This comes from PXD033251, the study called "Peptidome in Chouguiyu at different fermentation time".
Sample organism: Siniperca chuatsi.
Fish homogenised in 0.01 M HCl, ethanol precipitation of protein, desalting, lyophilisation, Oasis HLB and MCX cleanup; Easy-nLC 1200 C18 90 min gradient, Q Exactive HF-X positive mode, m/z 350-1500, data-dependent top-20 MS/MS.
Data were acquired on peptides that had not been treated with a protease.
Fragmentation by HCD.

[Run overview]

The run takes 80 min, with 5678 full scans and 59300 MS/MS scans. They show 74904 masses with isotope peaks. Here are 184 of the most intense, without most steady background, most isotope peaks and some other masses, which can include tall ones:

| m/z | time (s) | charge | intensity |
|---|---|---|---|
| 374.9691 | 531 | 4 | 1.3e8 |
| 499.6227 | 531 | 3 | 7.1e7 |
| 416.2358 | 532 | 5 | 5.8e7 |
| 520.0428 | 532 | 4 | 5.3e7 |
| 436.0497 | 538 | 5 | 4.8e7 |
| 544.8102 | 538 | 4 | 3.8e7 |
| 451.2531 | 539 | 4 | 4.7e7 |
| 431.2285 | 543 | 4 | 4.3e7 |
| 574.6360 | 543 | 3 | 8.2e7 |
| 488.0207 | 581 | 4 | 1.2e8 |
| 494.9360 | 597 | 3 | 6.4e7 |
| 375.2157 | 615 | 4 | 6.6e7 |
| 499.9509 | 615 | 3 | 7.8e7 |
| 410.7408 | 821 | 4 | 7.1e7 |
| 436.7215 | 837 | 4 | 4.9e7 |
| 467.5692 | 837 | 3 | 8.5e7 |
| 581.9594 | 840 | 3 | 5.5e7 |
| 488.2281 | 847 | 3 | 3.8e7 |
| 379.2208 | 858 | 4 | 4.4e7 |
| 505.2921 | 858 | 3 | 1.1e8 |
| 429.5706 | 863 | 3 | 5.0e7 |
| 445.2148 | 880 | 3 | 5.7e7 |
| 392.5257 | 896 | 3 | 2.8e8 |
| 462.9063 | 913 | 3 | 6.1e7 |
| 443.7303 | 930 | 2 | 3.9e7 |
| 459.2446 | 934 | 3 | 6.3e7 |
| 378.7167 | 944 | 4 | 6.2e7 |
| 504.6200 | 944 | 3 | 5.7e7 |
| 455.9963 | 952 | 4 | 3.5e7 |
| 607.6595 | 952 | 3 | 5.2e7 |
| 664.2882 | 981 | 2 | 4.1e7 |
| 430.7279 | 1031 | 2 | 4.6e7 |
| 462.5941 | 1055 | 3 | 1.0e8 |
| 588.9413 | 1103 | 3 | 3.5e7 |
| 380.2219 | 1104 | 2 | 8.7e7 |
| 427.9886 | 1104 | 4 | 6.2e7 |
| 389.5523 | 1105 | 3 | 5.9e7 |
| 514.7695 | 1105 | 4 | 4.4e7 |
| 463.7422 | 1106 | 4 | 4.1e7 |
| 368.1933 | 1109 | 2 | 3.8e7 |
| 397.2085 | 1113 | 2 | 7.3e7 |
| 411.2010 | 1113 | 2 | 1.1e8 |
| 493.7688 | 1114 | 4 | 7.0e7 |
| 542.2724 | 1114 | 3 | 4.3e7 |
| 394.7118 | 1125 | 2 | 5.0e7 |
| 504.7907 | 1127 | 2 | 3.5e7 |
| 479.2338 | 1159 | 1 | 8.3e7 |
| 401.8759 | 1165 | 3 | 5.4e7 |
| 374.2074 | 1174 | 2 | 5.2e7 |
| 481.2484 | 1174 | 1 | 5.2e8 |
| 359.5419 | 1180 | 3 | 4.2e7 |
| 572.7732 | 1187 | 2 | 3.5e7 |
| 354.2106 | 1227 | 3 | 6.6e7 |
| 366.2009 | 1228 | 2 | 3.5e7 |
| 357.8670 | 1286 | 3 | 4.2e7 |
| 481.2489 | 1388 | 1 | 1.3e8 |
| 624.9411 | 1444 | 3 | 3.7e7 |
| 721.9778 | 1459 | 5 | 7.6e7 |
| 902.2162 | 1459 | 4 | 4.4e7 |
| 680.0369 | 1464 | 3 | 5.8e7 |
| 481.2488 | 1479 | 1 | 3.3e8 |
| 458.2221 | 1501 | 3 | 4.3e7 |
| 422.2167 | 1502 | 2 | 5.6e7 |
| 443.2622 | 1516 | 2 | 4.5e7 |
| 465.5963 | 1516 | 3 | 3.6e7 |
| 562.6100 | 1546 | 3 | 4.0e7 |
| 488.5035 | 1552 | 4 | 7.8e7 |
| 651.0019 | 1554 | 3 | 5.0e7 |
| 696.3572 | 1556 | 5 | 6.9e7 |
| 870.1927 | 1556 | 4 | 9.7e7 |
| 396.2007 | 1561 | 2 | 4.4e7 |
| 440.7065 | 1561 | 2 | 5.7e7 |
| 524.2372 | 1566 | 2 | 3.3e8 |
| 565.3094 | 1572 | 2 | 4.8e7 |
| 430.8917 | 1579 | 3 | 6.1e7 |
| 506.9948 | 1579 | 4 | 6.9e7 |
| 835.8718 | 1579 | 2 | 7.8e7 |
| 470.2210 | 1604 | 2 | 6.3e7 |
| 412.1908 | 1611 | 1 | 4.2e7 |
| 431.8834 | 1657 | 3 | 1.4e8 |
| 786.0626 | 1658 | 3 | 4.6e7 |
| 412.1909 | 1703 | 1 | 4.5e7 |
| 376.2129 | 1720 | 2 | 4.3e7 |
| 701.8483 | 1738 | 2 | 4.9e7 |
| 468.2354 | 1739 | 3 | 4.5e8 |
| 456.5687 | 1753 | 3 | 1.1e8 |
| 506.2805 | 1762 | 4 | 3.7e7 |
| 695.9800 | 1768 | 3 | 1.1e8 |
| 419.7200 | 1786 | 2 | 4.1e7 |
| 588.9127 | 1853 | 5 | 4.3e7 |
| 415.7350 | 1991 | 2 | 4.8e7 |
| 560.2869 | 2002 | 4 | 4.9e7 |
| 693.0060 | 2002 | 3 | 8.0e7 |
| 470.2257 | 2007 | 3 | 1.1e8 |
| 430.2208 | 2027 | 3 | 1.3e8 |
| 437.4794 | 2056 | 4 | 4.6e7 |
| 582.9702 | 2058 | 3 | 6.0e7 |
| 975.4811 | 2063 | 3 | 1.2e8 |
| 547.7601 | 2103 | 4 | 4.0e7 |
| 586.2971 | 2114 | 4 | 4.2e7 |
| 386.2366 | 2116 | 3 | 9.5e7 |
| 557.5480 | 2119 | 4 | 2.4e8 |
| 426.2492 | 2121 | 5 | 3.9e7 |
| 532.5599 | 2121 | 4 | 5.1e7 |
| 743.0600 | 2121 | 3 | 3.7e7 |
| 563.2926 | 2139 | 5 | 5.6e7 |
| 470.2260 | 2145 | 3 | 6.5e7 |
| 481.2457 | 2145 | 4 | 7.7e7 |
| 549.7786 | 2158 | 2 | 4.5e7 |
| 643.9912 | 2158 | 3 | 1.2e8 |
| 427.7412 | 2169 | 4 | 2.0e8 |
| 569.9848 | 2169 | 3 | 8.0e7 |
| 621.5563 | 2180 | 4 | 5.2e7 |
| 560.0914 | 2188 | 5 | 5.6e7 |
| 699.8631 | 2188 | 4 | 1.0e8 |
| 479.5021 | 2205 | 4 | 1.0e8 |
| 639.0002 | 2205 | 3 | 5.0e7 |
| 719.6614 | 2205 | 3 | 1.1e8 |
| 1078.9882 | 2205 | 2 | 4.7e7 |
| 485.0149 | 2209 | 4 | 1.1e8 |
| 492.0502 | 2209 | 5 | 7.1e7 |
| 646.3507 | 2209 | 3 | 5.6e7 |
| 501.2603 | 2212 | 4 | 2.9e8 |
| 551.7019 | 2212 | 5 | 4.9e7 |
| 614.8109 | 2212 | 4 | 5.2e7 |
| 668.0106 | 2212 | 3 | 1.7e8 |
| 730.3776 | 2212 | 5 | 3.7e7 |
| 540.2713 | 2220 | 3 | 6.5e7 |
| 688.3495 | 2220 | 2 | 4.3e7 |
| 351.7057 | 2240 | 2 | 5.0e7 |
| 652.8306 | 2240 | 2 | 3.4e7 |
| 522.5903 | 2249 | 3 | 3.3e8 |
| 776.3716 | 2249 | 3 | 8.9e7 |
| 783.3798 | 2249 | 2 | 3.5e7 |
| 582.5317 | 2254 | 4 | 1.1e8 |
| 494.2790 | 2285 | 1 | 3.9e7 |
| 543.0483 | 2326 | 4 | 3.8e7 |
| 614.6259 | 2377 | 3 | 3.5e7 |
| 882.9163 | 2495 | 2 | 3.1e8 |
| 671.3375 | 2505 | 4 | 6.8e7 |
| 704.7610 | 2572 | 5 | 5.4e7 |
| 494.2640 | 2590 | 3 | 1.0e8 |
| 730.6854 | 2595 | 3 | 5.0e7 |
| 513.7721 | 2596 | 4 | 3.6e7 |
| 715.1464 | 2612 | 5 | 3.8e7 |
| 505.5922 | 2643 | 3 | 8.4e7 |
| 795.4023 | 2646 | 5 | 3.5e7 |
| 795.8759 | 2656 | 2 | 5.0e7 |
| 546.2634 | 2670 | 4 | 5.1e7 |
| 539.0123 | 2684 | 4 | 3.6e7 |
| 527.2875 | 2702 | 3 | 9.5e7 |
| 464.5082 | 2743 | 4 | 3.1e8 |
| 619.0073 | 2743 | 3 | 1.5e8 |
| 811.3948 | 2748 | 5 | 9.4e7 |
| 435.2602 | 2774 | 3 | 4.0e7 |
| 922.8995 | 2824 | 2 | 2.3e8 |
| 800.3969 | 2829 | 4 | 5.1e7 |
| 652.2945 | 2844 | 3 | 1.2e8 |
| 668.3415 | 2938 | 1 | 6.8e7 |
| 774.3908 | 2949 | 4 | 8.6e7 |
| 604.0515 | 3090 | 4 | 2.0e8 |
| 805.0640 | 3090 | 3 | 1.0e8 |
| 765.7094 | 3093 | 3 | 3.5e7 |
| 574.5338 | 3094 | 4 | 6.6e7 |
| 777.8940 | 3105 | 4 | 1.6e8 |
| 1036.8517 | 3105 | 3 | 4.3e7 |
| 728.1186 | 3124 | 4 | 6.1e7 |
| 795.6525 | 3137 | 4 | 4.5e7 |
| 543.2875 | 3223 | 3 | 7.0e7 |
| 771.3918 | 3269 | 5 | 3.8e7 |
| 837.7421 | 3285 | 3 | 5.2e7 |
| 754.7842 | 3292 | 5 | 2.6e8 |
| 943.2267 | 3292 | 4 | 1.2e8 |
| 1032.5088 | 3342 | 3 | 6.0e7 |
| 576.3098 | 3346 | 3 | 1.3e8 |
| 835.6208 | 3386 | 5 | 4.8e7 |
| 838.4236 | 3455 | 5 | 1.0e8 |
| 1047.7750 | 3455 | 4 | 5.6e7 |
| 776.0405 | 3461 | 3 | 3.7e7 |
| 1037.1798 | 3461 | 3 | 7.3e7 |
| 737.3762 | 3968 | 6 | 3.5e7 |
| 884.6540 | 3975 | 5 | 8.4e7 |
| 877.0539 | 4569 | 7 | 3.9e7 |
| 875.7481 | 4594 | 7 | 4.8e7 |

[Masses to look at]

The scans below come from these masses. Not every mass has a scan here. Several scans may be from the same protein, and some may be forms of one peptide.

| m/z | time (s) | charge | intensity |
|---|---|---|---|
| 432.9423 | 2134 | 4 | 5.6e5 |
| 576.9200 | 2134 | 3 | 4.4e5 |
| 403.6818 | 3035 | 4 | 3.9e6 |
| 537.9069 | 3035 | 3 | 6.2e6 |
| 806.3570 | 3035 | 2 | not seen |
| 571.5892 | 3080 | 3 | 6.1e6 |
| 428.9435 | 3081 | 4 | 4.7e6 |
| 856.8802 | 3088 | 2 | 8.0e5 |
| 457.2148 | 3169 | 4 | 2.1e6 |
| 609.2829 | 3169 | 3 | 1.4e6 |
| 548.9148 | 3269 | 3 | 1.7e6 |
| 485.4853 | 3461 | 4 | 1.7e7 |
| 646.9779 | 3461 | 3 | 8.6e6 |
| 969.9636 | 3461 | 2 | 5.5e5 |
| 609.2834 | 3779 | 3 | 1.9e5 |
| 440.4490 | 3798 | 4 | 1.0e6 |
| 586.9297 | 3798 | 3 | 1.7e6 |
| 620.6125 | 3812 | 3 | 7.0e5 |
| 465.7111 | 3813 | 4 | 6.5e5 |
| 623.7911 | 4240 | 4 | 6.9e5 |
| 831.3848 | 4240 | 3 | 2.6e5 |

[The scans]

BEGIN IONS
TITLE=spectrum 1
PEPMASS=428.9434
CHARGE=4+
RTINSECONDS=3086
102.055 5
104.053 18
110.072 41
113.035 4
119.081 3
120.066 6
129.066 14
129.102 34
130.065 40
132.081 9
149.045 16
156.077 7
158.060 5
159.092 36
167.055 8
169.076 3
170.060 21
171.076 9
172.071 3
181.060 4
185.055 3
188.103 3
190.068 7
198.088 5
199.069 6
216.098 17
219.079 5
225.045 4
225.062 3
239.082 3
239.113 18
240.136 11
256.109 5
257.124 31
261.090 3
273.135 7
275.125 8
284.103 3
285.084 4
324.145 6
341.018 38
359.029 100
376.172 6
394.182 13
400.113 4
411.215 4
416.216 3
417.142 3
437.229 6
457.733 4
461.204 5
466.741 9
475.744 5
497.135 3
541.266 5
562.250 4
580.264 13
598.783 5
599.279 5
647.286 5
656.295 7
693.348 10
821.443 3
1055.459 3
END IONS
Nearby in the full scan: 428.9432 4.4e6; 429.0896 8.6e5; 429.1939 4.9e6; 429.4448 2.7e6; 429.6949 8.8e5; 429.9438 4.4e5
Best hit: TNWDDMEKIWHHT (0.99)
From: Skeletal muscle alpha-actin (Q6TKP3, Siniperca chuatsi)
Peak assignments:
ion	m/z
y1-18	102.055
imm(M)	104.053
imm(H)	110.072
y1	120.066
y2^2+	129.066
imm(W)	159.092
a2	188.103
b2-18	198.088
b2-17	199.069
b2	216.098
y2-18	239.113
y2	257.124
internal ME	261.090
internal HH	275.125
internal WH	324.145
y3-18	376.172
y3	394.182
internal WDD	417.142
internal IWH	437.229
internal WHH	461.204
y7-18^2+	466.741
y7^2+	475.744
y8^2+	541.266
y4-18	562.250
y4	580.264
y9^2+	598.783
y10-18^2+	647.286
y10^2+	656.295
y5	693.348
y6	821.443

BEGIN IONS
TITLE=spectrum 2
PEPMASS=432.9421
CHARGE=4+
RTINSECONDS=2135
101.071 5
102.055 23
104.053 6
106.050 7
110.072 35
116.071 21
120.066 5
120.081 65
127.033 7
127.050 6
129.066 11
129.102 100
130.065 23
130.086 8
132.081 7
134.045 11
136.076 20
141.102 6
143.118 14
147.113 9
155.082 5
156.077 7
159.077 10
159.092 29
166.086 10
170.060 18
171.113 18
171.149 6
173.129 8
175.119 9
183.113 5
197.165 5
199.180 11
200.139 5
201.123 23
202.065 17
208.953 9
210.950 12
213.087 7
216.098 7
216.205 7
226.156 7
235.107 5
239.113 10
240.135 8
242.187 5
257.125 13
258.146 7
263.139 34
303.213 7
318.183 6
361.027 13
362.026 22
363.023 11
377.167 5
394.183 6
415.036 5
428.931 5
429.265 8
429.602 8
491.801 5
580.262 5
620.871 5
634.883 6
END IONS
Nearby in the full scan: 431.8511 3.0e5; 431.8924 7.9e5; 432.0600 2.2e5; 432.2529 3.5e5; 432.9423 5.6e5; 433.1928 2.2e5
Compared with scan 1, the neutral mass is about 15.99 Da heavier. The peaks in common include that scan's b2, y1, y2, y2^2+, y3 and y4.
Best hit: TNWDDM[Oxidation]EKIWHHT (0.85) or something unlisted (0.15)
From: Skeletal muscle alpha-actin (Q6TKP3, Siniperca chuatsi)
Peak assignments:
ion	m/z
y1-18	102.055
imm(M)	104.053
imm(H)	110.072
y1	120.066
y2^2+	129.066
imm(W)	159.092
b2	216.098
y2-18	239.113
y2	257.125
y3	394.183
y4	580.262

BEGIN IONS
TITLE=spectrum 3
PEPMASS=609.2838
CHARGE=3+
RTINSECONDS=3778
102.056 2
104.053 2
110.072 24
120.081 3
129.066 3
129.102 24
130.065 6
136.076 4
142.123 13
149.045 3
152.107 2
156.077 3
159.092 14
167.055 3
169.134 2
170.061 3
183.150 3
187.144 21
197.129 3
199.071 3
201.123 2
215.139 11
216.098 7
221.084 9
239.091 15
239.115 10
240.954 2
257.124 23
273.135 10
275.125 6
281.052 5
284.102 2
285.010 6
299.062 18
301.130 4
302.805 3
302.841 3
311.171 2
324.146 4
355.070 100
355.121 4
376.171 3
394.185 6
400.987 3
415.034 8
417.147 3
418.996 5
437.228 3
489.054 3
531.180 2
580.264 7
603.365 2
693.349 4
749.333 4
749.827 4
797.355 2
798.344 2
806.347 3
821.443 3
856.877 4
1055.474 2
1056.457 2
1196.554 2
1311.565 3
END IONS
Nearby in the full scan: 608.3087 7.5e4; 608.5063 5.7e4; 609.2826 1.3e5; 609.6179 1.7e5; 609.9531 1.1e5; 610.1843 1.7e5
Compared with scan 1, this peptide measures about 113.09 Da heavier. The peaks in common include scan 1's y2, y2^2+, y3, y4, y5 and y6.
Best hit: ITNWDDMEKIWHHT (0.99)
From: Skeletal muscle alpha-actin (Q6TKP3, Siniperca chuatsi)
Peak assignments:
ion	m/z
y1-18	102.056
imm(M)	104.053
imm(H)	110.072
y2^2+	129.066
imm(W)	159.092
a2	187.144
b2-18	197.129
b2	215.139
y2-18	239.115
y2	257.124
b3-18	311.171
y3-18	376.171
y3	394.185
internal IWH	437.228
internal NWDD	531.180
y4	580.264
y5	693.349
y11^2+	749.333
y12-18^2+	797.355
y12^2+	806.347
y6	821.443
y13^2+	856.877
y9	1196.554

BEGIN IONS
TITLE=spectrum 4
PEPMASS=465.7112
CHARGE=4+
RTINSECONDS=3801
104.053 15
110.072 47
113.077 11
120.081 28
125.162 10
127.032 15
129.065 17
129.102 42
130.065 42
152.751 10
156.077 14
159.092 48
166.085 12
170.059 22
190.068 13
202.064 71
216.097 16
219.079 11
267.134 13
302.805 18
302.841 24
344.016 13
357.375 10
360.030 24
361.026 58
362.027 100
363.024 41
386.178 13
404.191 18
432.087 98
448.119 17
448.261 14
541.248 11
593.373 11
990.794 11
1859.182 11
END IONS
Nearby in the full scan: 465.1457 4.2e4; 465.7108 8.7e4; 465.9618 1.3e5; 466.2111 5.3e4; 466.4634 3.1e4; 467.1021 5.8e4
Against scan 1, this peptide measures about 147.07 Da heavier. The peaks in common include that scan's b2. Moved by the same mass: that scan's y1 to 267.134 (y2 here), y2 to 404.191 (y3 here), y3 to 541.248 (y4 here).
Best hit: TNWDDMEKIWHHTF (0.90)
From: Skeletal muscle alpha-actin (Q6TKP3, Siniperca chuatsi)
Peak assignments:
ion	m/z
imm(M)	104.053
imm(H)	110.072
imm(F)	120.081
imm(W)	159.092
y1	166.085
b2	216.097
y2	267.134
y3-18	386.178
y3	404.191
y4	541.248

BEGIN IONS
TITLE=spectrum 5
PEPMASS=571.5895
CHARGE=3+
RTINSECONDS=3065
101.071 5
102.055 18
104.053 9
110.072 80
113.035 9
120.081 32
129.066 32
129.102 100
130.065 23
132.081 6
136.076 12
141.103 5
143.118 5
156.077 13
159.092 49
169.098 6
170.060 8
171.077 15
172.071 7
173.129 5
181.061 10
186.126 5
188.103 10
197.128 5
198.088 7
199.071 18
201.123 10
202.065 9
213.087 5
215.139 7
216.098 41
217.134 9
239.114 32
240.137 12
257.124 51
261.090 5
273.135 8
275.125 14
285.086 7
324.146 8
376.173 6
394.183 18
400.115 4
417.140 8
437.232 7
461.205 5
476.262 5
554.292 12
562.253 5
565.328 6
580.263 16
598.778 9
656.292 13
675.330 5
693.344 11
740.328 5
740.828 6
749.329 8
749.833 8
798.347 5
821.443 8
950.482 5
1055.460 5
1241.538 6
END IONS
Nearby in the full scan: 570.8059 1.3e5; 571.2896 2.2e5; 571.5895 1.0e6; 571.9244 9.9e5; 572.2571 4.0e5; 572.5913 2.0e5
Same neutral mass as scan 1, in a different charge state and at about the same time. Recurring here: that scan's y2, y2^2+, y3, y4, y5, y6, y9^2+ and y10^2+.
Best hit: TNWDDMEKIWHHT (0.99)
From: Skeletal muscle alpha-actin (Q6TKP3, Siniperca chuatsi)
Peak assignments:
ion	m/z
y1-18	102.055
imm(M)	104.053
imm(H)	110.072
y2^2+	129.066
imm(W)	159.092
a2	188.103
b2-18	198.088
b2-17	199.071
b2	216.098
y2-18	239.114
y2	257.124
internal ME	261.090
internal HH	275.125
internal WH	324.146
y3-18	376.173
y3	394.183
internal WDD	417.140
internal IWH	437.232
internal WHH	461.205
y4-18	562.253
internal KIWH	565.328
y4	580.263
y9^2+	598.778
y10^2+	656.292
y5-18	675.330
y5	693.344
y11-18^2+	740.328
y11-18^2+ isotope	740.828
y11^2+	749.329
y11^2+ isotope	749.833
y6	821.443
y7	950.482

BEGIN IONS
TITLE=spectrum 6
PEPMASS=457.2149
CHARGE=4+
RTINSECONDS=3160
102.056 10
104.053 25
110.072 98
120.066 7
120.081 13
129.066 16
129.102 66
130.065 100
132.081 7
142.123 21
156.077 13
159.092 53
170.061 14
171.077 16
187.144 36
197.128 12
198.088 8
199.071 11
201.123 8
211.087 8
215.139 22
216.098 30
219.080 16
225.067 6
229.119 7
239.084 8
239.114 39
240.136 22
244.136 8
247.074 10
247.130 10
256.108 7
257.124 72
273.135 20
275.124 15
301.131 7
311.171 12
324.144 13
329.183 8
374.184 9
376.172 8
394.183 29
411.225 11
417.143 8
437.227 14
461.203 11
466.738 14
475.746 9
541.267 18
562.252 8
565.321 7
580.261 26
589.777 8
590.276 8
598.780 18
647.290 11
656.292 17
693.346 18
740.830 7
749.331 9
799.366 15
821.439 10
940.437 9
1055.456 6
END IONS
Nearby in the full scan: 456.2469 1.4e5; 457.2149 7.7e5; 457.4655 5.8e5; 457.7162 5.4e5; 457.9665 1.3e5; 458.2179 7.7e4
Same neutral mass as scan 3, at another charge, but 10 min earlier. Shared peaks include that scan's b2, y2, y2^2+, y3, y4, y5, y6 and y11^2+.
Best hit: ITNWDDMEKIWHHT (0.99)
From: Skeletal muscle alpha-actin (Q6TKP3, Siniperca chuatsi)
Peak assignments:
ion	m/z
y1-18	102.056
imm(M)	104.053
imm(H)	110.072
y1	120.066
y2^2+	129.066
imm(W)	159.092
a2	187.144
b2-18	197.128
internal TN-18	198.088
b2	215.139
internal TN	216.098
internal DM-28	219.080
y2-18	239.114
internal DM	247.074
internal HH-28	247.130
y2	257.124
internal NW-28	273.135
internal HH	275.124
internal NW	301.131
b3-18	311.171
internal WH	324.144
b3	329.183
y3-18	376.172
y3	394.183
y6^2+	411.225
internal WDD	417.143
internal IWH	437.227
internal WHH	461.203
y7-18^2+	466.738
y7^2+	475.746
y8^2+	541.267
y4-18	562.252
internal KIWH	565.321
y4	580.261
y9-18^2+	589.777
y9-18^2+ isotope	590.276
y9^2+	598.780
y10-18^2+	647.290
y10^2+	656.292
y5	693.346
y11^2+	749.331
y6	821.439

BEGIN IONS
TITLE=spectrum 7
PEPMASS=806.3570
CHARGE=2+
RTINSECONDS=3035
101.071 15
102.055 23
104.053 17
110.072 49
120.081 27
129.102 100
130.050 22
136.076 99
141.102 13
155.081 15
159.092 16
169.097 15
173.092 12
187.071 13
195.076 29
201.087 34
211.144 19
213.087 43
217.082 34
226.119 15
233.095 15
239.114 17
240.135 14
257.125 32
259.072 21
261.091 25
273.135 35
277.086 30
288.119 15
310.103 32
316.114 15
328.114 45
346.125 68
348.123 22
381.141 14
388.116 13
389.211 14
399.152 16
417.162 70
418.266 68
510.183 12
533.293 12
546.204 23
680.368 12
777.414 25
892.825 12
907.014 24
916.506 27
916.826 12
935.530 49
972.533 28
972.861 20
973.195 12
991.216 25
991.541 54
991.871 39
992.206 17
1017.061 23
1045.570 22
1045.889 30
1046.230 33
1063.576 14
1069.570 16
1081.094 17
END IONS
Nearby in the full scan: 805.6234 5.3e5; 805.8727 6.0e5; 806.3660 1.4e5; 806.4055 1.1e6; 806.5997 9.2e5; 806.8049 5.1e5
Best hit: NWDDMEKIWHHT (0.40) or something unlisted (0.60)
From: Skeletal muscle alpha-actin (Q6TKP3, Siniperca chuatsi), if the peptide is right
Peak assignments:
ion	m/z
y1-18	102.055
imm(M)	104.053
imm(H)	110.072
imm(W)	159.092
y2-18	239.114
y2	257.125
a2	273.135

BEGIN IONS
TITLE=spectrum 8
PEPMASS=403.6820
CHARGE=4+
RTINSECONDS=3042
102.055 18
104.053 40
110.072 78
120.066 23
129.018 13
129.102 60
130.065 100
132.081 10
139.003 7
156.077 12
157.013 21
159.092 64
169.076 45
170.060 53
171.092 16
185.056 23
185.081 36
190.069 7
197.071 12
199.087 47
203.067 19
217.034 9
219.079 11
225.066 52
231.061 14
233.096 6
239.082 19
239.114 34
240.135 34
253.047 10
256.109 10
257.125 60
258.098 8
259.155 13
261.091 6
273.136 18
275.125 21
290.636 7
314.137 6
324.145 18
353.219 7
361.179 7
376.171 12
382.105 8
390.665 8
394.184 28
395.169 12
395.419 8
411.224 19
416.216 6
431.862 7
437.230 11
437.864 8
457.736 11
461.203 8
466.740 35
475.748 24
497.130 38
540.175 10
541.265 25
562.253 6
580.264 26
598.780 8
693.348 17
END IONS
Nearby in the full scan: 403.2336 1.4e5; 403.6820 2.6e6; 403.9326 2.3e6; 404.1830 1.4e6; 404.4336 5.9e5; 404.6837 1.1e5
Compared with scan 1, this peptide measures about 101.05 Da lighter. Shared peaks include that scan's y1, y2, y3, y4, y5, y7^2+, y8^2+ and y9^2+.
Best hit: NWDDMEKIWHHT (0.99)
From: Skeletal muscle alpha-actin (Q6TKP3, Siniperca chuatsi)
Peak assignments:
ion	m/z
y1-18	102.055
imm(M)	104.053
imm(H)	110.072
y1	120.066
imm(W)	159.092
y2-18	239.114
y2	257.125
a2	273.136
y4^2+	290.636
y8^3+	361.179
y3-18	376.171
y3	394.184
y6^2+	411.224
internal IWH	437.230
y10^3+	437.864
internal WHH	461.203
y7-18^2+	466.740
y7^2+	475.748
y8^2+	541.265
y4-18	562.253
y4	580.264
y9^2+	598.780
y5	693.348

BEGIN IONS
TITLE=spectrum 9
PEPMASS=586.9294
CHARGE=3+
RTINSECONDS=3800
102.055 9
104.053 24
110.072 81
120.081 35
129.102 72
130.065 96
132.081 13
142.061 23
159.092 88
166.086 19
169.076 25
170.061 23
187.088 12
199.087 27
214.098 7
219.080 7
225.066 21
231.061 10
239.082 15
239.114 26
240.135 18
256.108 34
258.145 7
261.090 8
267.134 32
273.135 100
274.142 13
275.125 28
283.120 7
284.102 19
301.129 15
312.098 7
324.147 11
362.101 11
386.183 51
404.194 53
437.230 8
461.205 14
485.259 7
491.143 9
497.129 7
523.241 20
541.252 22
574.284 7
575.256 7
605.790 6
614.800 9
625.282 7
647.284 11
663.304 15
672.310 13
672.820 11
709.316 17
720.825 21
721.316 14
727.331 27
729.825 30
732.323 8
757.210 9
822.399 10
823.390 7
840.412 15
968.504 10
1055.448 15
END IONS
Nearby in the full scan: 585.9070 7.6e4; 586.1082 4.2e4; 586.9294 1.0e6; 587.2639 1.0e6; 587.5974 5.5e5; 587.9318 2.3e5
Compared with scan 4, this peptide measures about 101.05 Da lighter. Recurring here: that scan's y1, y2, y3 and y4.
Best hit: NWDDMEKIWHHTF (0.99)
From: Skeletal muscle alpha-actin (Q6TKP3, Siniperca chuatsi)
Peak assignments:
ion	m/z
imm(E)	102.055
imm(M)	104.053
imm(H)	110.072
imm(F)	120.081
imm(W)	159.092
y1	166.086
internal DD	231.061
internal HT	239.114
internal EK-18	240.135
internal EK	258.145
internal ME	261.090
y2	267.134
a2	273.135
internal HH	275.125
b2-18	283.120
b2-17	284.102
b2	301.129
internal WH	324.147
internal DDM	362.101
y3-18	386.183
y3	404.194
internal IWH	437.230
internal WHH	461.205
internal DDME	491.143
y4-18	523.241
y4	541.252
internal IWHH	574.284
y9-18^2+	605.790
y9^2+	614.800
y10-18^2+	663.304
y10^2+	672.310
y5-18	709.316
y11-18^2+	720.825
y11-17^2+	721.316
y5	727.331
y11^2+	729.825
y6-18	822.399
y6	840.412
y7	968.504

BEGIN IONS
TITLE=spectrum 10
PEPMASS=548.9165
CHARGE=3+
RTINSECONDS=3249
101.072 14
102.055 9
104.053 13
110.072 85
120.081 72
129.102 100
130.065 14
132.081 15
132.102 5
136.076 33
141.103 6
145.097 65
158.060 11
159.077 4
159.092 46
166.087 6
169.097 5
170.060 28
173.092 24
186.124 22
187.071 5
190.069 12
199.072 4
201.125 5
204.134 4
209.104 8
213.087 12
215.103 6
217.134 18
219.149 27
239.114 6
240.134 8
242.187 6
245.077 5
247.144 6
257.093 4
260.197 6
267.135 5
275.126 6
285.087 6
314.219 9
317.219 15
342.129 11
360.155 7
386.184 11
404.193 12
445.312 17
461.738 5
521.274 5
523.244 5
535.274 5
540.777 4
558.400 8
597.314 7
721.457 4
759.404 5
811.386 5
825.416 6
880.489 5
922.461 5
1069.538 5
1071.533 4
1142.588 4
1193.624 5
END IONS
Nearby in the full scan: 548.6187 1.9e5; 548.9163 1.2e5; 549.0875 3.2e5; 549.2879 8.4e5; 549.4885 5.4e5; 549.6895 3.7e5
Against scan 9, the neutral mass is about 114.04 Da lighter. Shared peaks include scan 9's y1, y2 and y3.
Best hit: WDDMEKIWHHTF (0.90)
From: Skeletal muscle alpha-actin (Q6TKP3, Siniperca chuatsi)
Peak assignments:
ion	m/z
imm(E)	102.055
imm(M)	104.053
imm(H)	110.072
imm(F)	120.081
imm(W)	159.092
y1	166.087
y2	267.135
y3-18	386.184
y3	404.193
y4-18	523.244
y8-17^2+	540.777

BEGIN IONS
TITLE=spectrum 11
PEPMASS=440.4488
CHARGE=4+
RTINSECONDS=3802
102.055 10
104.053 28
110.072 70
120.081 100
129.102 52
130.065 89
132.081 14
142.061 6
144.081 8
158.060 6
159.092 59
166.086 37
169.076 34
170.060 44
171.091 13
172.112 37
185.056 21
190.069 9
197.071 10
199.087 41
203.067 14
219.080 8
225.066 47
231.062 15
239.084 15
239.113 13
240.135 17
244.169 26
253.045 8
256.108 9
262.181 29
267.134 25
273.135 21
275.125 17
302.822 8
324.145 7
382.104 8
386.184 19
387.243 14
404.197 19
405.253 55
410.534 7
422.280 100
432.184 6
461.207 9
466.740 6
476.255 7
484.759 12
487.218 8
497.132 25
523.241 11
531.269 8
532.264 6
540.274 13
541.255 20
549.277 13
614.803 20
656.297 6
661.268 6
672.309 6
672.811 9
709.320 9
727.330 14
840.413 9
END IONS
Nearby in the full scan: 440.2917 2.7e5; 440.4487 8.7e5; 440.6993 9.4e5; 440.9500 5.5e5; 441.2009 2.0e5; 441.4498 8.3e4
Same neutral mass as scan 9, at another charge and at about the same time. Recurring here: that scan's y1, y2, y3, y4, y5, y6, y9^2+ and y10^2+.
Best hit: NWDDMEKIWHHTF (0.99)
From: Skeletal muscle alpha-actin (Q6TKP3, Siniperca chuatsi)
Peak assignments:
ion	m/z
imm(E)	102.055
imm(M)	104.053
imm(H)	110.072
imm(F)	120.081
imm(W)	159.092
y1	166.086
y2	267.134
a2	273.135
y3-18	386.184
y3	404.197
internal WHH	461.207
y7^2+	484.759
y4-18	523.241
y8-18^2+	540.274
y4	541.255
y8^2+	549.277
y9^2+	614.803
y10^2+	672.309
y10^2+ isotope	672.811
y5-18	709.320
y5	727.330
y6	840.413

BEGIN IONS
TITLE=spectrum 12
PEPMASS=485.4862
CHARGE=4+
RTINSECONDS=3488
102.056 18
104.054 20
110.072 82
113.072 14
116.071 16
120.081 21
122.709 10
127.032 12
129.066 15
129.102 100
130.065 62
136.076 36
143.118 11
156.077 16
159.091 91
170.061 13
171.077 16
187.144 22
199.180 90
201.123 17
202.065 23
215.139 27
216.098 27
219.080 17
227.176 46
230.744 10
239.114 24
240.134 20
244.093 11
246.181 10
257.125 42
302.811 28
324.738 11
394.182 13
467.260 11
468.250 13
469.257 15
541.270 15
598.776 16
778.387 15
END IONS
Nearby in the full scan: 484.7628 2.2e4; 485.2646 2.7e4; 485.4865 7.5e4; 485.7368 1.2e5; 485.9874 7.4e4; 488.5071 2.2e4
Relative to scan 6, this peptide measures about 113.09 Da heavier. Recurring here: scan 6's y2, y2^2+, y3, y8^2+ and y9^2+.
Best hit: IITNWDDMEKIWHHT (0.90)
From: Skeletal muscle alpha-actin (Q6TKP3, Siniperca chuatsi)
Peak assignments:
ion	m/z
y1-18	102.056
imm(M)	104.054
imm(H)	110.072
y2^2+	129.066
imm(W)	159.091
internal IT-28	187.144
a2	199.180
internal IT	215.139
internal TN	216.098
b2	227.176
y2-18	239.114
y2	257.125
y3	394.182
y8^2+	541.270
y9^2+	598.776

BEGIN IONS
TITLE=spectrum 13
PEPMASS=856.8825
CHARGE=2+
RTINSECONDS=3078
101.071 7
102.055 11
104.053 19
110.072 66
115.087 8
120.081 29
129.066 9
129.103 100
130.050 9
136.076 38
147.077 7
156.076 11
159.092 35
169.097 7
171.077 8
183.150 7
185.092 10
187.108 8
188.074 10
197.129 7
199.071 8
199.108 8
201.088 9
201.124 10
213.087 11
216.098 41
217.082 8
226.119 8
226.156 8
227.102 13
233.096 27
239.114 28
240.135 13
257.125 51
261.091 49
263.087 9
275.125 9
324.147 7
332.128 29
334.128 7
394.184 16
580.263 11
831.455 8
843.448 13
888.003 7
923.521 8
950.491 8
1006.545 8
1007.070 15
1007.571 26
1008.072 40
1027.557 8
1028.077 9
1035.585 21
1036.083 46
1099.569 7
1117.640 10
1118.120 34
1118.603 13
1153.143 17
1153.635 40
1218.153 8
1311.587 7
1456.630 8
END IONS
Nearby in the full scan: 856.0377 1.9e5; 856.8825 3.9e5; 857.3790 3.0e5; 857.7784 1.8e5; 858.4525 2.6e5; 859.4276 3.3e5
Same neutral mass as scan 5, at another charge and at about the same time. The peaks in common include scan 5's b2, y2, y3, y4 and y7.
Best hit: TNWDDMEKIWHHT (0.99)
From: Skeletal muscle alpha-actin (Q6TKP3, Siniperca chuatsi)
Peak assignments:
ion	m/z
y1-18	102.055
imm(M)	104.053
imm(H)	110.072
imm(W)	159.092
b2-17	199.071
b2	216.098
y2-18	239.114
y2	257.125
y3	394.184
y4	580.263
y7	950.491
y10	1311.587
b11	1456.630

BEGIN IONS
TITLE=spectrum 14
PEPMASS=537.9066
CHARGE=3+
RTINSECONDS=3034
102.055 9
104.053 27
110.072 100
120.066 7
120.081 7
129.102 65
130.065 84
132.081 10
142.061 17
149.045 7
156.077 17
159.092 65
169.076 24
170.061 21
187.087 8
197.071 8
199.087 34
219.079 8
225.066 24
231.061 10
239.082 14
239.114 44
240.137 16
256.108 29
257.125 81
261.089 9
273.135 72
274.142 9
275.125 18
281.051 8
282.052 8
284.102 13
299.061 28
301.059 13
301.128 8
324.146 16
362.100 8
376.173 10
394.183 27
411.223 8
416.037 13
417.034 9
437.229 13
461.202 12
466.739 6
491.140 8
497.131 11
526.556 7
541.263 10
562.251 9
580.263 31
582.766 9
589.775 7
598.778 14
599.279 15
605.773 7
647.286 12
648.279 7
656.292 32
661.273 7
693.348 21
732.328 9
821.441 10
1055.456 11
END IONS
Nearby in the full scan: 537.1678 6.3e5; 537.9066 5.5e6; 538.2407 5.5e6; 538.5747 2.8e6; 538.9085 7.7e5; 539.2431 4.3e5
The same neutral mass as scan 8, in a different charge state and at about the same time. Shared peaks include scan 8's y1, y2, y3, y4, y5, y6^2+, y8^2+ and y9^2+.
Best hit: NWDDMEKIWHHT (0.98)
From: Skeletal muscle alpha-actin (Q6TKP3, Siniperca chuatsi)
Peak assignments:
ion	m/z
y1-18	102.055
imm(M)	104.053
imm(H)	110.072
y1	120.066
imm(W)	159.092
internal DD	231.061
y2-18	239.114
y2	257.125
internal ME	261.089
a2	273.135
internal HH	275.125
b2-17	284.102
b2	301.128
internal WH	324.146
internal DDM	362.100
y3-18	376.173
y3	394.183
y6^2+	411.223
internal IWH	437.229
internal WHH	461.202
y7-18^2+	466.739
internal DDME	491.140
y8^2+	541.263
y4-18	562.251
y4	580.263
y9-18^2+	589.775
y9^2+	598.778
y9^2+ isotope	599.279
y10-18^2+	647.286
y10^2+	656.292
y5	693.348
y6	821.441

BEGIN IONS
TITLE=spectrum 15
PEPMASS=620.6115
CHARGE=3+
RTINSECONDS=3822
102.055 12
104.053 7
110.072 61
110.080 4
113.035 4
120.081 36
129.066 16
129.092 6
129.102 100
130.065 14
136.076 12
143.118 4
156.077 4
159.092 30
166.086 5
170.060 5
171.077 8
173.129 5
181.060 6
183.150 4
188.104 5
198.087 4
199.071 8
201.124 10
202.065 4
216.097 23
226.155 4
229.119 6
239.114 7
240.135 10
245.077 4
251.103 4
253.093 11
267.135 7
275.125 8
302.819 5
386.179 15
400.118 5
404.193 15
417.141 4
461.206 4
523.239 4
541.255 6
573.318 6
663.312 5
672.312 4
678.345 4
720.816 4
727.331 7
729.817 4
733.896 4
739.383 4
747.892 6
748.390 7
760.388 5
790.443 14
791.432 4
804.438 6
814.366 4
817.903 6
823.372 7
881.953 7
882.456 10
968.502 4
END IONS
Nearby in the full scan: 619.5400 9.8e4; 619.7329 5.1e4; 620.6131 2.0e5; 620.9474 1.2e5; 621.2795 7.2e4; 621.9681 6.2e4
Same neutral mass as scan 4, in a different charge state and at about the same time. The peaks in common include scan 4's b2, y1, y2, y3 and y4.
Best hit: TNWDDMEKIWHHTF (0.99)
From: Skeletal muscle alpha-actin (Q6TKP3, Siniperca chuatsi)
Peak assignments:
ion	m/z
imm(E)	102.055
imm(M)	104.053
imm(H)	110.072
imm(F)	120.081
imm(W)	159.092
y1	166.086
a2	188.104
b2-18	198.087
b2-17	199.071
b2	216.097
internal HT	239.114
y2	267.135
internal HH	275.125
y3-18	386.179
y3	404.193
internal WDD	417.141
internal WHH	461.206
y4-18	523.239
y4	541.255
y10-18^2+	663.312
y10^2+	672.312
y11-18^2+	720.816
y5	727.331
y7	968.502

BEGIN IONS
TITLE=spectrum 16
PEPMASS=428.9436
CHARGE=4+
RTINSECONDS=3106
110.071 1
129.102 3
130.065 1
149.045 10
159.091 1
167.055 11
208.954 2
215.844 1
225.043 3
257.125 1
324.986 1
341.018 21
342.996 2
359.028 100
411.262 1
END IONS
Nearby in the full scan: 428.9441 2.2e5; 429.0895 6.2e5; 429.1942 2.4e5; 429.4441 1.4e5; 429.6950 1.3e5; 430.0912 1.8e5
Best hit: TNWDDMEKIWHHT (0.60) or something unlisted (0.40)
From: Skeletal muscle alpha-actin (Q6TKP3, Siniperca chuatsi), if the peptide is right
Peak assignments:
ion	m/z
imm(H)	110.071
imm(W)	159.091
y2	257.125

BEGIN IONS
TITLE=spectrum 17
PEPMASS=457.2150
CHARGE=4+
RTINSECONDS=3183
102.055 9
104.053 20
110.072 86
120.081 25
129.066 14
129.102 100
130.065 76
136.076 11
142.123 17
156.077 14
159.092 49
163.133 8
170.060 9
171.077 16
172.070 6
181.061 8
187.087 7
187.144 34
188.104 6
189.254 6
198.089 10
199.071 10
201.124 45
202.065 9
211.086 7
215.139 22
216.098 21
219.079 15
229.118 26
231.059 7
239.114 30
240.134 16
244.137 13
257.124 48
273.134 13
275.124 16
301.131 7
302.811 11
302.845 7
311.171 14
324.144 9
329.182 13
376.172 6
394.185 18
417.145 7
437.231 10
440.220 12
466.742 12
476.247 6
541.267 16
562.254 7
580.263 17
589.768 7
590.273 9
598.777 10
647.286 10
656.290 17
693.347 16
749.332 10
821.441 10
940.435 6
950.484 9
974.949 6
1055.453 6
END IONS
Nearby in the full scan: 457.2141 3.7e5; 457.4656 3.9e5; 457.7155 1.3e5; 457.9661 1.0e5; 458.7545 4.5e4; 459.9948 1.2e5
Same precursor as scan 6 and at about the same time. The peaks in common include scan 6's y3, y4, y5, y6, y8^2+, y9^2+, y10^2+ and y11^2+.
Best hit: ITNWDDMEKIWHHT (0.99)
From: Skeletal muscle alpha-actin (Q6TKP3, Siniperca chuatsi)
Peak assignments:
ion	m/z
y1-18	102.055
imm(M)	104.053
imm(H)	110.072
y2^2+	129.066
imm(W)	159.092
a2	187.144
internal TN-28	188.104
internal TN-18	198.089
b2	215.139
internal TN	216.098
internal DD	231.059
y2-18	239.114
y2	257.124
internal NW-28	273.134
internal HH	275.124
internal NW	301.131
b3-18	311.171
internal WH	324.144
b3	329.182
y3-18	376.172
y3	394.185
internal IWH	437.231
y7-18^2+	466.742
y8^2+	541.267
y4-18	562.254
y4	580.263
y9-18^2+	589.768
y9-18^2+ isotope	590.273
y9^2+	598.777
y10-18^2+	647.286
y10^2+	656.290
y5	693.347
y11^2+	749.332
y6	821.441
y7	950.484

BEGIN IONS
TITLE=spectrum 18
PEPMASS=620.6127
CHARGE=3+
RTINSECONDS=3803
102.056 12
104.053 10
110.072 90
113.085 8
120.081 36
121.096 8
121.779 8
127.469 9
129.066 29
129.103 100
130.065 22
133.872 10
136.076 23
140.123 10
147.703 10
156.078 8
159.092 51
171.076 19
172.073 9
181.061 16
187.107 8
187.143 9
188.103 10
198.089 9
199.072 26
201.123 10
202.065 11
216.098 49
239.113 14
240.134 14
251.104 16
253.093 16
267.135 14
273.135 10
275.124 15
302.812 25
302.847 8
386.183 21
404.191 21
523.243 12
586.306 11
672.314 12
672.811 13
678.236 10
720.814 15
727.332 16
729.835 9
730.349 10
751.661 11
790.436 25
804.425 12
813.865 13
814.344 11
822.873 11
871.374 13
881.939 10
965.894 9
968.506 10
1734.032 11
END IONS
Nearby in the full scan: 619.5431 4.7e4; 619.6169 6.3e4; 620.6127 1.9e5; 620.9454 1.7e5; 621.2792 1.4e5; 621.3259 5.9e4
The same neutral mass as scan 4, in a different charge state and at about the same time. Recurring here: scan 4's b2, y2 and y3.
Best hit: TNWDDMEKIWHHTF (0.99)
From: Skeletal muscle alpha-actin (Q6TKP3, Siniperca chuatsi)
Peak assignments:
ion	m/z
imm(E)	102.056
imm(M)	104.053
imm(H)	110.072
imm(F)	120.081
imm(W)	159.092
a2	188.103
b2-18	198.089
b2-17	199.072
b2	216.098
internal HT	239.113
y2	267.135
internal HH	275.124
y3-18	386.183
y3	404.191
y4-18	523.243
y10^2+	672.314
y10^2+ isotope	672.811
y11-18^2+	720.814
y5	727.332
y11^2+	729.835
y12-18^2+	813.865
y12-17^2+	814.344
y12^2+	822.873
y13-17^2+	871.374
y7	968.506

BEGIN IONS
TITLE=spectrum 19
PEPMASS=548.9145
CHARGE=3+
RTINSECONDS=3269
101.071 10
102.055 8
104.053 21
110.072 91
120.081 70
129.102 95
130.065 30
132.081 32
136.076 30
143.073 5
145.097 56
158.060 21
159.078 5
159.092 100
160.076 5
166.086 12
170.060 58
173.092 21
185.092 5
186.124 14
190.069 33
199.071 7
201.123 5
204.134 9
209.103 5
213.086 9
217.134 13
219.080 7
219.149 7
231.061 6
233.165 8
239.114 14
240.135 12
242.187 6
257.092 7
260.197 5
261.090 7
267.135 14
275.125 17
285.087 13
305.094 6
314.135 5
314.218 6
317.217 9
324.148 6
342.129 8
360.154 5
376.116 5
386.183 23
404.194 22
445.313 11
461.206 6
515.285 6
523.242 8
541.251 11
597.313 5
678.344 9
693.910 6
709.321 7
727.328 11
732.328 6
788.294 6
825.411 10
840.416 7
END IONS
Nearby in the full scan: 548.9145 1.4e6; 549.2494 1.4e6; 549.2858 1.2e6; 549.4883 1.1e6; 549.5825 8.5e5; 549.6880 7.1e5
Same precursor as scan 10 and at about the same time. The peaks in common include that scan's y1, y2 and y3.
Best hit: WDDMEKIWHHTF (0.99)
From: Skeletal muscle alpha-actin (Q6TKP3, Siniperca chuatsi)
Peak assignments:
ion	m/z
imm(E)	102.055
imm(M)	104.053
imm(H)	110.072
imm(F)	120.081
imm(W)	159.092
y1	166.086
y2	267.135
internal DME	376.116
y3-18	386.183
y3	404.194
internal WHH	461.206
y4-18	523.242
y4	541.251
y5-18	709.321
y5	727.328
b6-17	788.294
y6	840.416

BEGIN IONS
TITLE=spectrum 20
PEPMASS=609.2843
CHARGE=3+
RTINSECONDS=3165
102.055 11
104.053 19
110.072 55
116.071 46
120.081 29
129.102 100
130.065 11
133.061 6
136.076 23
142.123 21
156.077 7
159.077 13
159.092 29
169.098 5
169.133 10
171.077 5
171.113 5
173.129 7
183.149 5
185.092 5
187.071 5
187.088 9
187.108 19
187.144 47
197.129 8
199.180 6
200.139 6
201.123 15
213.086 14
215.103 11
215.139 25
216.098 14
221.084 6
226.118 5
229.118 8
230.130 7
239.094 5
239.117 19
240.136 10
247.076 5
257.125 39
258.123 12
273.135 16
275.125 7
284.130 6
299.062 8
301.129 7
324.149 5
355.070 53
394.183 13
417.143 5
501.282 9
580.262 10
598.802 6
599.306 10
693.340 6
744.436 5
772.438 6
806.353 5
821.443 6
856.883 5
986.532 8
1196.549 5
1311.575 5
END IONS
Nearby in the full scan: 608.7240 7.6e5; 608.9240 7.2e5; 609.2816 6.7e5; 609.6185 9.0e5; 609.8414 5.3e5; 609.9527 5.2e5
The same neutral mass as scan 17, in a different charge state and at about the same time. Recurring here: scan 17's b2, y2, y3, y4, y5 and y6.
Best hit: ITNWDDMEKIWHHT (0.99)
From: Skeletal muscle alpha-actin (Q6TKP3, Siniperca chuatsi)
Peak assignments:
ion	m/z
y1-18	102.055
imm(M)	104.053
imm(H)	110.072
imm(W)	159.092
a2	187.144
b2-18	197.129
b2	215.139
y2-18	239.117
y2	257.125
y3	394.183
internal WDD	417.143
y4	580.262
y5	693.340
y12^2+	806.353
y6	821.443
y13^2+	856.883
y9	1196.549
y10	1311.575

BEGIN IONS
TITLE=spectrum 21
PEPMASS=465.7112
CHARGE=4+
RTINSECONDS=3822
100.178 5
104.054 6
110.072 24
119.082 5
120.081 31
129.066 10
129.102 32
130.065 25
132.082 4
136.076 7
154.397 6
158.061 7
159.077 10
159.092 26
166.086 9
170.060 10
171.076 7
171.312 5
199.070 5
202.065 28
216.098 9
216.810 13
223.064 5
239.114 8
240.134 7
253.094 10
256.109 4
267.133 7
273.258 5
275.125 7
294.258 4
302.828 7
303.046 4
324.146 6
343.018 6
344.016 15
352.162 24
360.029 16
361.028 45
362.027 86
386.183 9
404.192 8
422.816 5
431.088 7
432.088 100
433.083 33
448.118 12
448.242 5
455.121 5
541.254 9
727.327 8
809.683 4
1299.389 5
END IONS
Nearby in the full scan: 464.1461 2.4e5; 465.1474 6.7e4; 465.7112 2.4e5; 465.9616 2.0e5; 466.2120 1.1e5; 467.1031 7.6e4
The same precursor as scan 4 and at about the same time. The peaks in common include that scan's b2, y1, y2, y3 and y4.
Best hit: TNWDDMEKIWHHTF (0.90)
From: Skeletal muscle alpha-actin (Q6TKP3, Siniperca chuatsi)
Peak assignments:
ion	m/z
imm(M)	104.054
imm(H)	110.072
imm(F)	120.081
imm(W)	159.092
y1	166.086
b2-17	199.070
b2	216.098
y2	267.133
y3-18	386.183
y3	404.192
y4	541.254
y5	727.327

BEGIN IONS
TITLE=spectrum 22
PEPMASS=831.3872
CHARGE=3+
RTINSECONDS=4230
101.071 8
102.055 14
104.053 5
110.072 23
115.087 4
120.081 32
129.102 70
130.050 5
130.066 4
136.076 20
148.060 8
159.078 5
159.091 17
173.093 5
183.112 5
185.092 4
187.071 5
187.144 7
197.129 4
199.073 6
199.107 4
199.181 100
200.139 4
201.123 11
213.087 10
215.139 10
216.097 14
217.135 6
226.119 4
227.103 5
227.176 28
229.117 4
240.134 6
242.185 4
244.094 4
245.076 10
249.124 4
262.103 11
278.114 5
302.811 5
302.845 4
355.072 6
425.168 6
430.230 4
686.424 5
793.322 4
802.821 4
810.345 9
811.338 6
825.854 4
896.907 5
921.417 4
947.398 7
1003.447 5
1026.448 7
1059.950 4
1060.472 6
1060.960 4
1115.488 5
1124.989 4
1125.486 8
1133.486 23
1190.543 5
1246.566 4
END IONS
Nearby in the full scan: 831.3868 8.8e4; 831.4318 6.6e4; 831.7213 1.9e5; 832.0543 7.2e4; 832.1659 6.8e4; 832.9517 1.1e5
Compared with scan 12, the neutral mass is about 553.22 Da heavier. Shared peaks include that scan's b2. Shifted by that mass: scan 12's y2 to 810.345 (y6 here), y3 to 947.398 (y7 here).
Best hit: IITNWDDMEKIWHHTFYNE (0.90)
From: Skeletal muscle alpha-actin (Q6TKP3, Siniperca chuatsi)
Peak assignments:
ion	m/z
imm(E)	102.055
imm(M)	104.053
imm(H)	110.072
imm(F)	120.081
y1-18	130.050
imm(Y)	136.076
y1	148.060
imm(W)	159.091
internal IT-28	187.144
internal IT-18	197.129
a2	199.181
internal IT	215.139
internal TN	216.097
b2	227.176
internal KI	242.185
y2-18	244.094
y2-17	245.076
internal TF	249.124
y2	262.103
internal YN	278.114
y3	425.168
y6-17	793.322
y6	810.345
y7	947.398
y8-18	1115.488
y17-17^2+	1124.989
y17-17^2+ isotope	1125.486
y8	1133.486
b10	1246.566

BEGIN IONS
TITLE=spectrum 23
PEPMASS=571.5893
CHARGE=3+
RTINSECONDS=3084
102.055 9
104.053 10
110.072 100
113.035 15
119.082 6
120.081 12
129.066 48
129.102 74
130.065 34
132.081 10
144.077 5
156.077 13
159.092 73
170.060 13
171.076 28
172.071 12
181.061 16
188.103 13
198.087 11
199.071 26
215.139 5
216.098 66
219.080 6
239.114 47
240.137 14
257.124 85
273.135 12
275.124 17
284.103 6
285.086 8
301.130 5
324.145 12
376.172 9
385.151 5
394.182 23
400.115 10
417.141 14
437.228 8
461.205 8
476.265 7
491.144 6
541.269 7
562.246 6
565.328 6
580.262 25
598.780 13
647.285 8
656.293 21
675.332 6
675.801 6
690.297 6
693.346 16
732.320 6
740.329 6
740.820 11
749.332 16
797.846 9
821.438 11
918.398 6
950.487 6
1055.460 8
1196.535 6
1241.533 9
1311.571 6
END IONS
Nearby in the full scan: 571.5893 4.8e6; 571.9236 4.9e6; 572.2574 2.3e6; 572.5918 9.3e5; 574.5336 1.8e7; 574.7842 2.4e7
The same precursor as scan 5 and at about the same time. Recurring here: scan 5's y3, y4, y5, y6, y7, y9^2+, y10^2+ and y11^2+.
Best hit: TNWDDMEKIWHHT (0.99)
From: Skeletal muscle alpha-actin (Q6TKP3, Siniperca chuatsi)
Peak assignments:
ion	m/z
y1-18	102.055
imm(M)	104.053
imm(H)	110.072
y2^2+	129.066
imm(W)	159.092
a2	188.103
b2-18	198.087
b2-17	199.071
b2	216.098
y2-18	239.114
y2	257.124
internal NW-28	273.135
internal HH	275.124
internal NW	301.130
internal WH	324.145
y3-18	376.172
b3-17	385.151
y3	394.182
internal WDD	417.141
internal IWH	437.228
internal WHH	461.205
internal DDME	491.144
y8^2+	541.269
y4-18	562.246
internal KIWH	565.328
y4	580.262
y9^2+	598.780
y10-18^2+	647.285
y10^2+	656.293
y5-18	675.332
y5	693.346
y11-18^2+	740.329
y11-17^2+	740.820
y11^2+	749.332
y12-17^2+	797.846
y6	821.438
y7	950.487
y10	1311.571

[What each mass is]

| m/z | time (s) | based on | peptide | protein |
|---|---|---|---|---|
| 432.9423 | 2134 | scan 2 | TNWDDM[Oxidation]EKIWHHT | Skeletal muscle alpha-actin (Q6TKP3) |
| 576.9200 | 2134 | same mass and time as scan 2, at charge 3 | TNWDDM[Oxidation]EKIWHHT | Skeletal muscle alpha-actin (Q6TKP3) |
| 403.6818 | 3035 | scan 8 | NWDDMEKIWHHT | Skeletal muscle alpha-actin (Q6TKP3) |
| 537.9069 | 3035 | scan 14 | NWDDMEKIWHHT | Skeletal muscle alpha-actin (Q6TKP3) |
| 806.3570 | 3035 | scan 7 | NWDDMEKIWHHT (only a guess) | Skeletal muscle alpha-actin (Q6TKP3), if the peptide is right |
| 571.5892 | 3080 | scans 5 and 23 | TNWDDMEKIWHHT | Skeletal muscle alpha-actin (Q6TKP3) |
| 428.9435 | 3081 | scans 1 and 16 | TNWDDMEKIWHHT | Skeletal muscle alpha-actin (Q6TKP3) |
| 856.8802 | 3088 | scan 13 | TNWDDMEKIWHHT | Skeletal muscle alpha-actin (Q6TKP3) |
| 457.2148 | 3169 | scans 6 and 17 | ITNWDDMEKIWHHT | Skeletal muscle alpha-actin (Q6TKP3) |
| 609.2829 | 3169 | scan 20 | ITNWDDMEKIWHHT | Skeletal muscle alpha-actin (Q6TKP3) |
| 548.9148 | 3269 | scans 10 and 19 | WDDMEKIWHHTF | Skeletal muscle alpha-actin (Q6TKP3) |
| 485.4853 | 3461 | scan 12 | IITNWDDMEKIWHHT | Skeletal muscle alpha-actin (Q6TKP3) |
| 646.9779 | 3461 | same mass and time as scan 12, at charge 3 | IITNWDDMEKIWHHT | Skeletal muscle alpha-actin (Q6TKP3) |
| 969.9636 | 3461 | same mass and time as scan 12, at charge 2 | IITNWDDMEKIWHHT | Skeletal muscle alpha-actin (Q6TKP3) |
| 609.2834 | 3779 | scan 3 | ITNWDDMEKIWHHT | Skeletal muscle alpha-actin (Q6TKP3) |
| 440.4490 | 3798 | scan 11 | NWDDMEKIWHHTF | Skeletal muscle alpha-actin (Q6TKP3) |
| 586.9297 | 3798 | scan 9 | NWDDMEKIWHHTF | Skeletal muscle alpha-actin (Q6TKP3) |
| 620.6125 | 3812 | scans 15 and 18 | TNWDDMEKIWHHTF | Skeletal muscle alpha-actin (Q6TKP3) |
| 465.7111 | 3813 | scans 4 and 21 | TNWDDMEKIWHHTF | Skeletal muscle alpha-actin (Q6TKP3) |
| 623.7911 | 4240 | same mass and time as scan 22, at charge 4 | IITNWDDMEKIWHHTFYNE | Skeletal muscle alpha-actin (Q6TKP3) |
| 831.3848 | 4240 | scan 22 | IITNWDDMEKIWHHTFYNE | Skeletal muscle alpha-actin (Q6TKP3) |

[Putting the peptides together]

- Scans 1, 2, 3, 4, 5, 6, 8, 9, 10, 11, 12, 13, 14, 15, 17, 18, 19, 20, 21, 22 and 23: 8 peptides of Skeletal muscle alpha-actin (Q6TKP3, Siniperca chuatsi). These scans cover residues 77-95 of its 377 residues. Scans 7 and 16 may belong here too.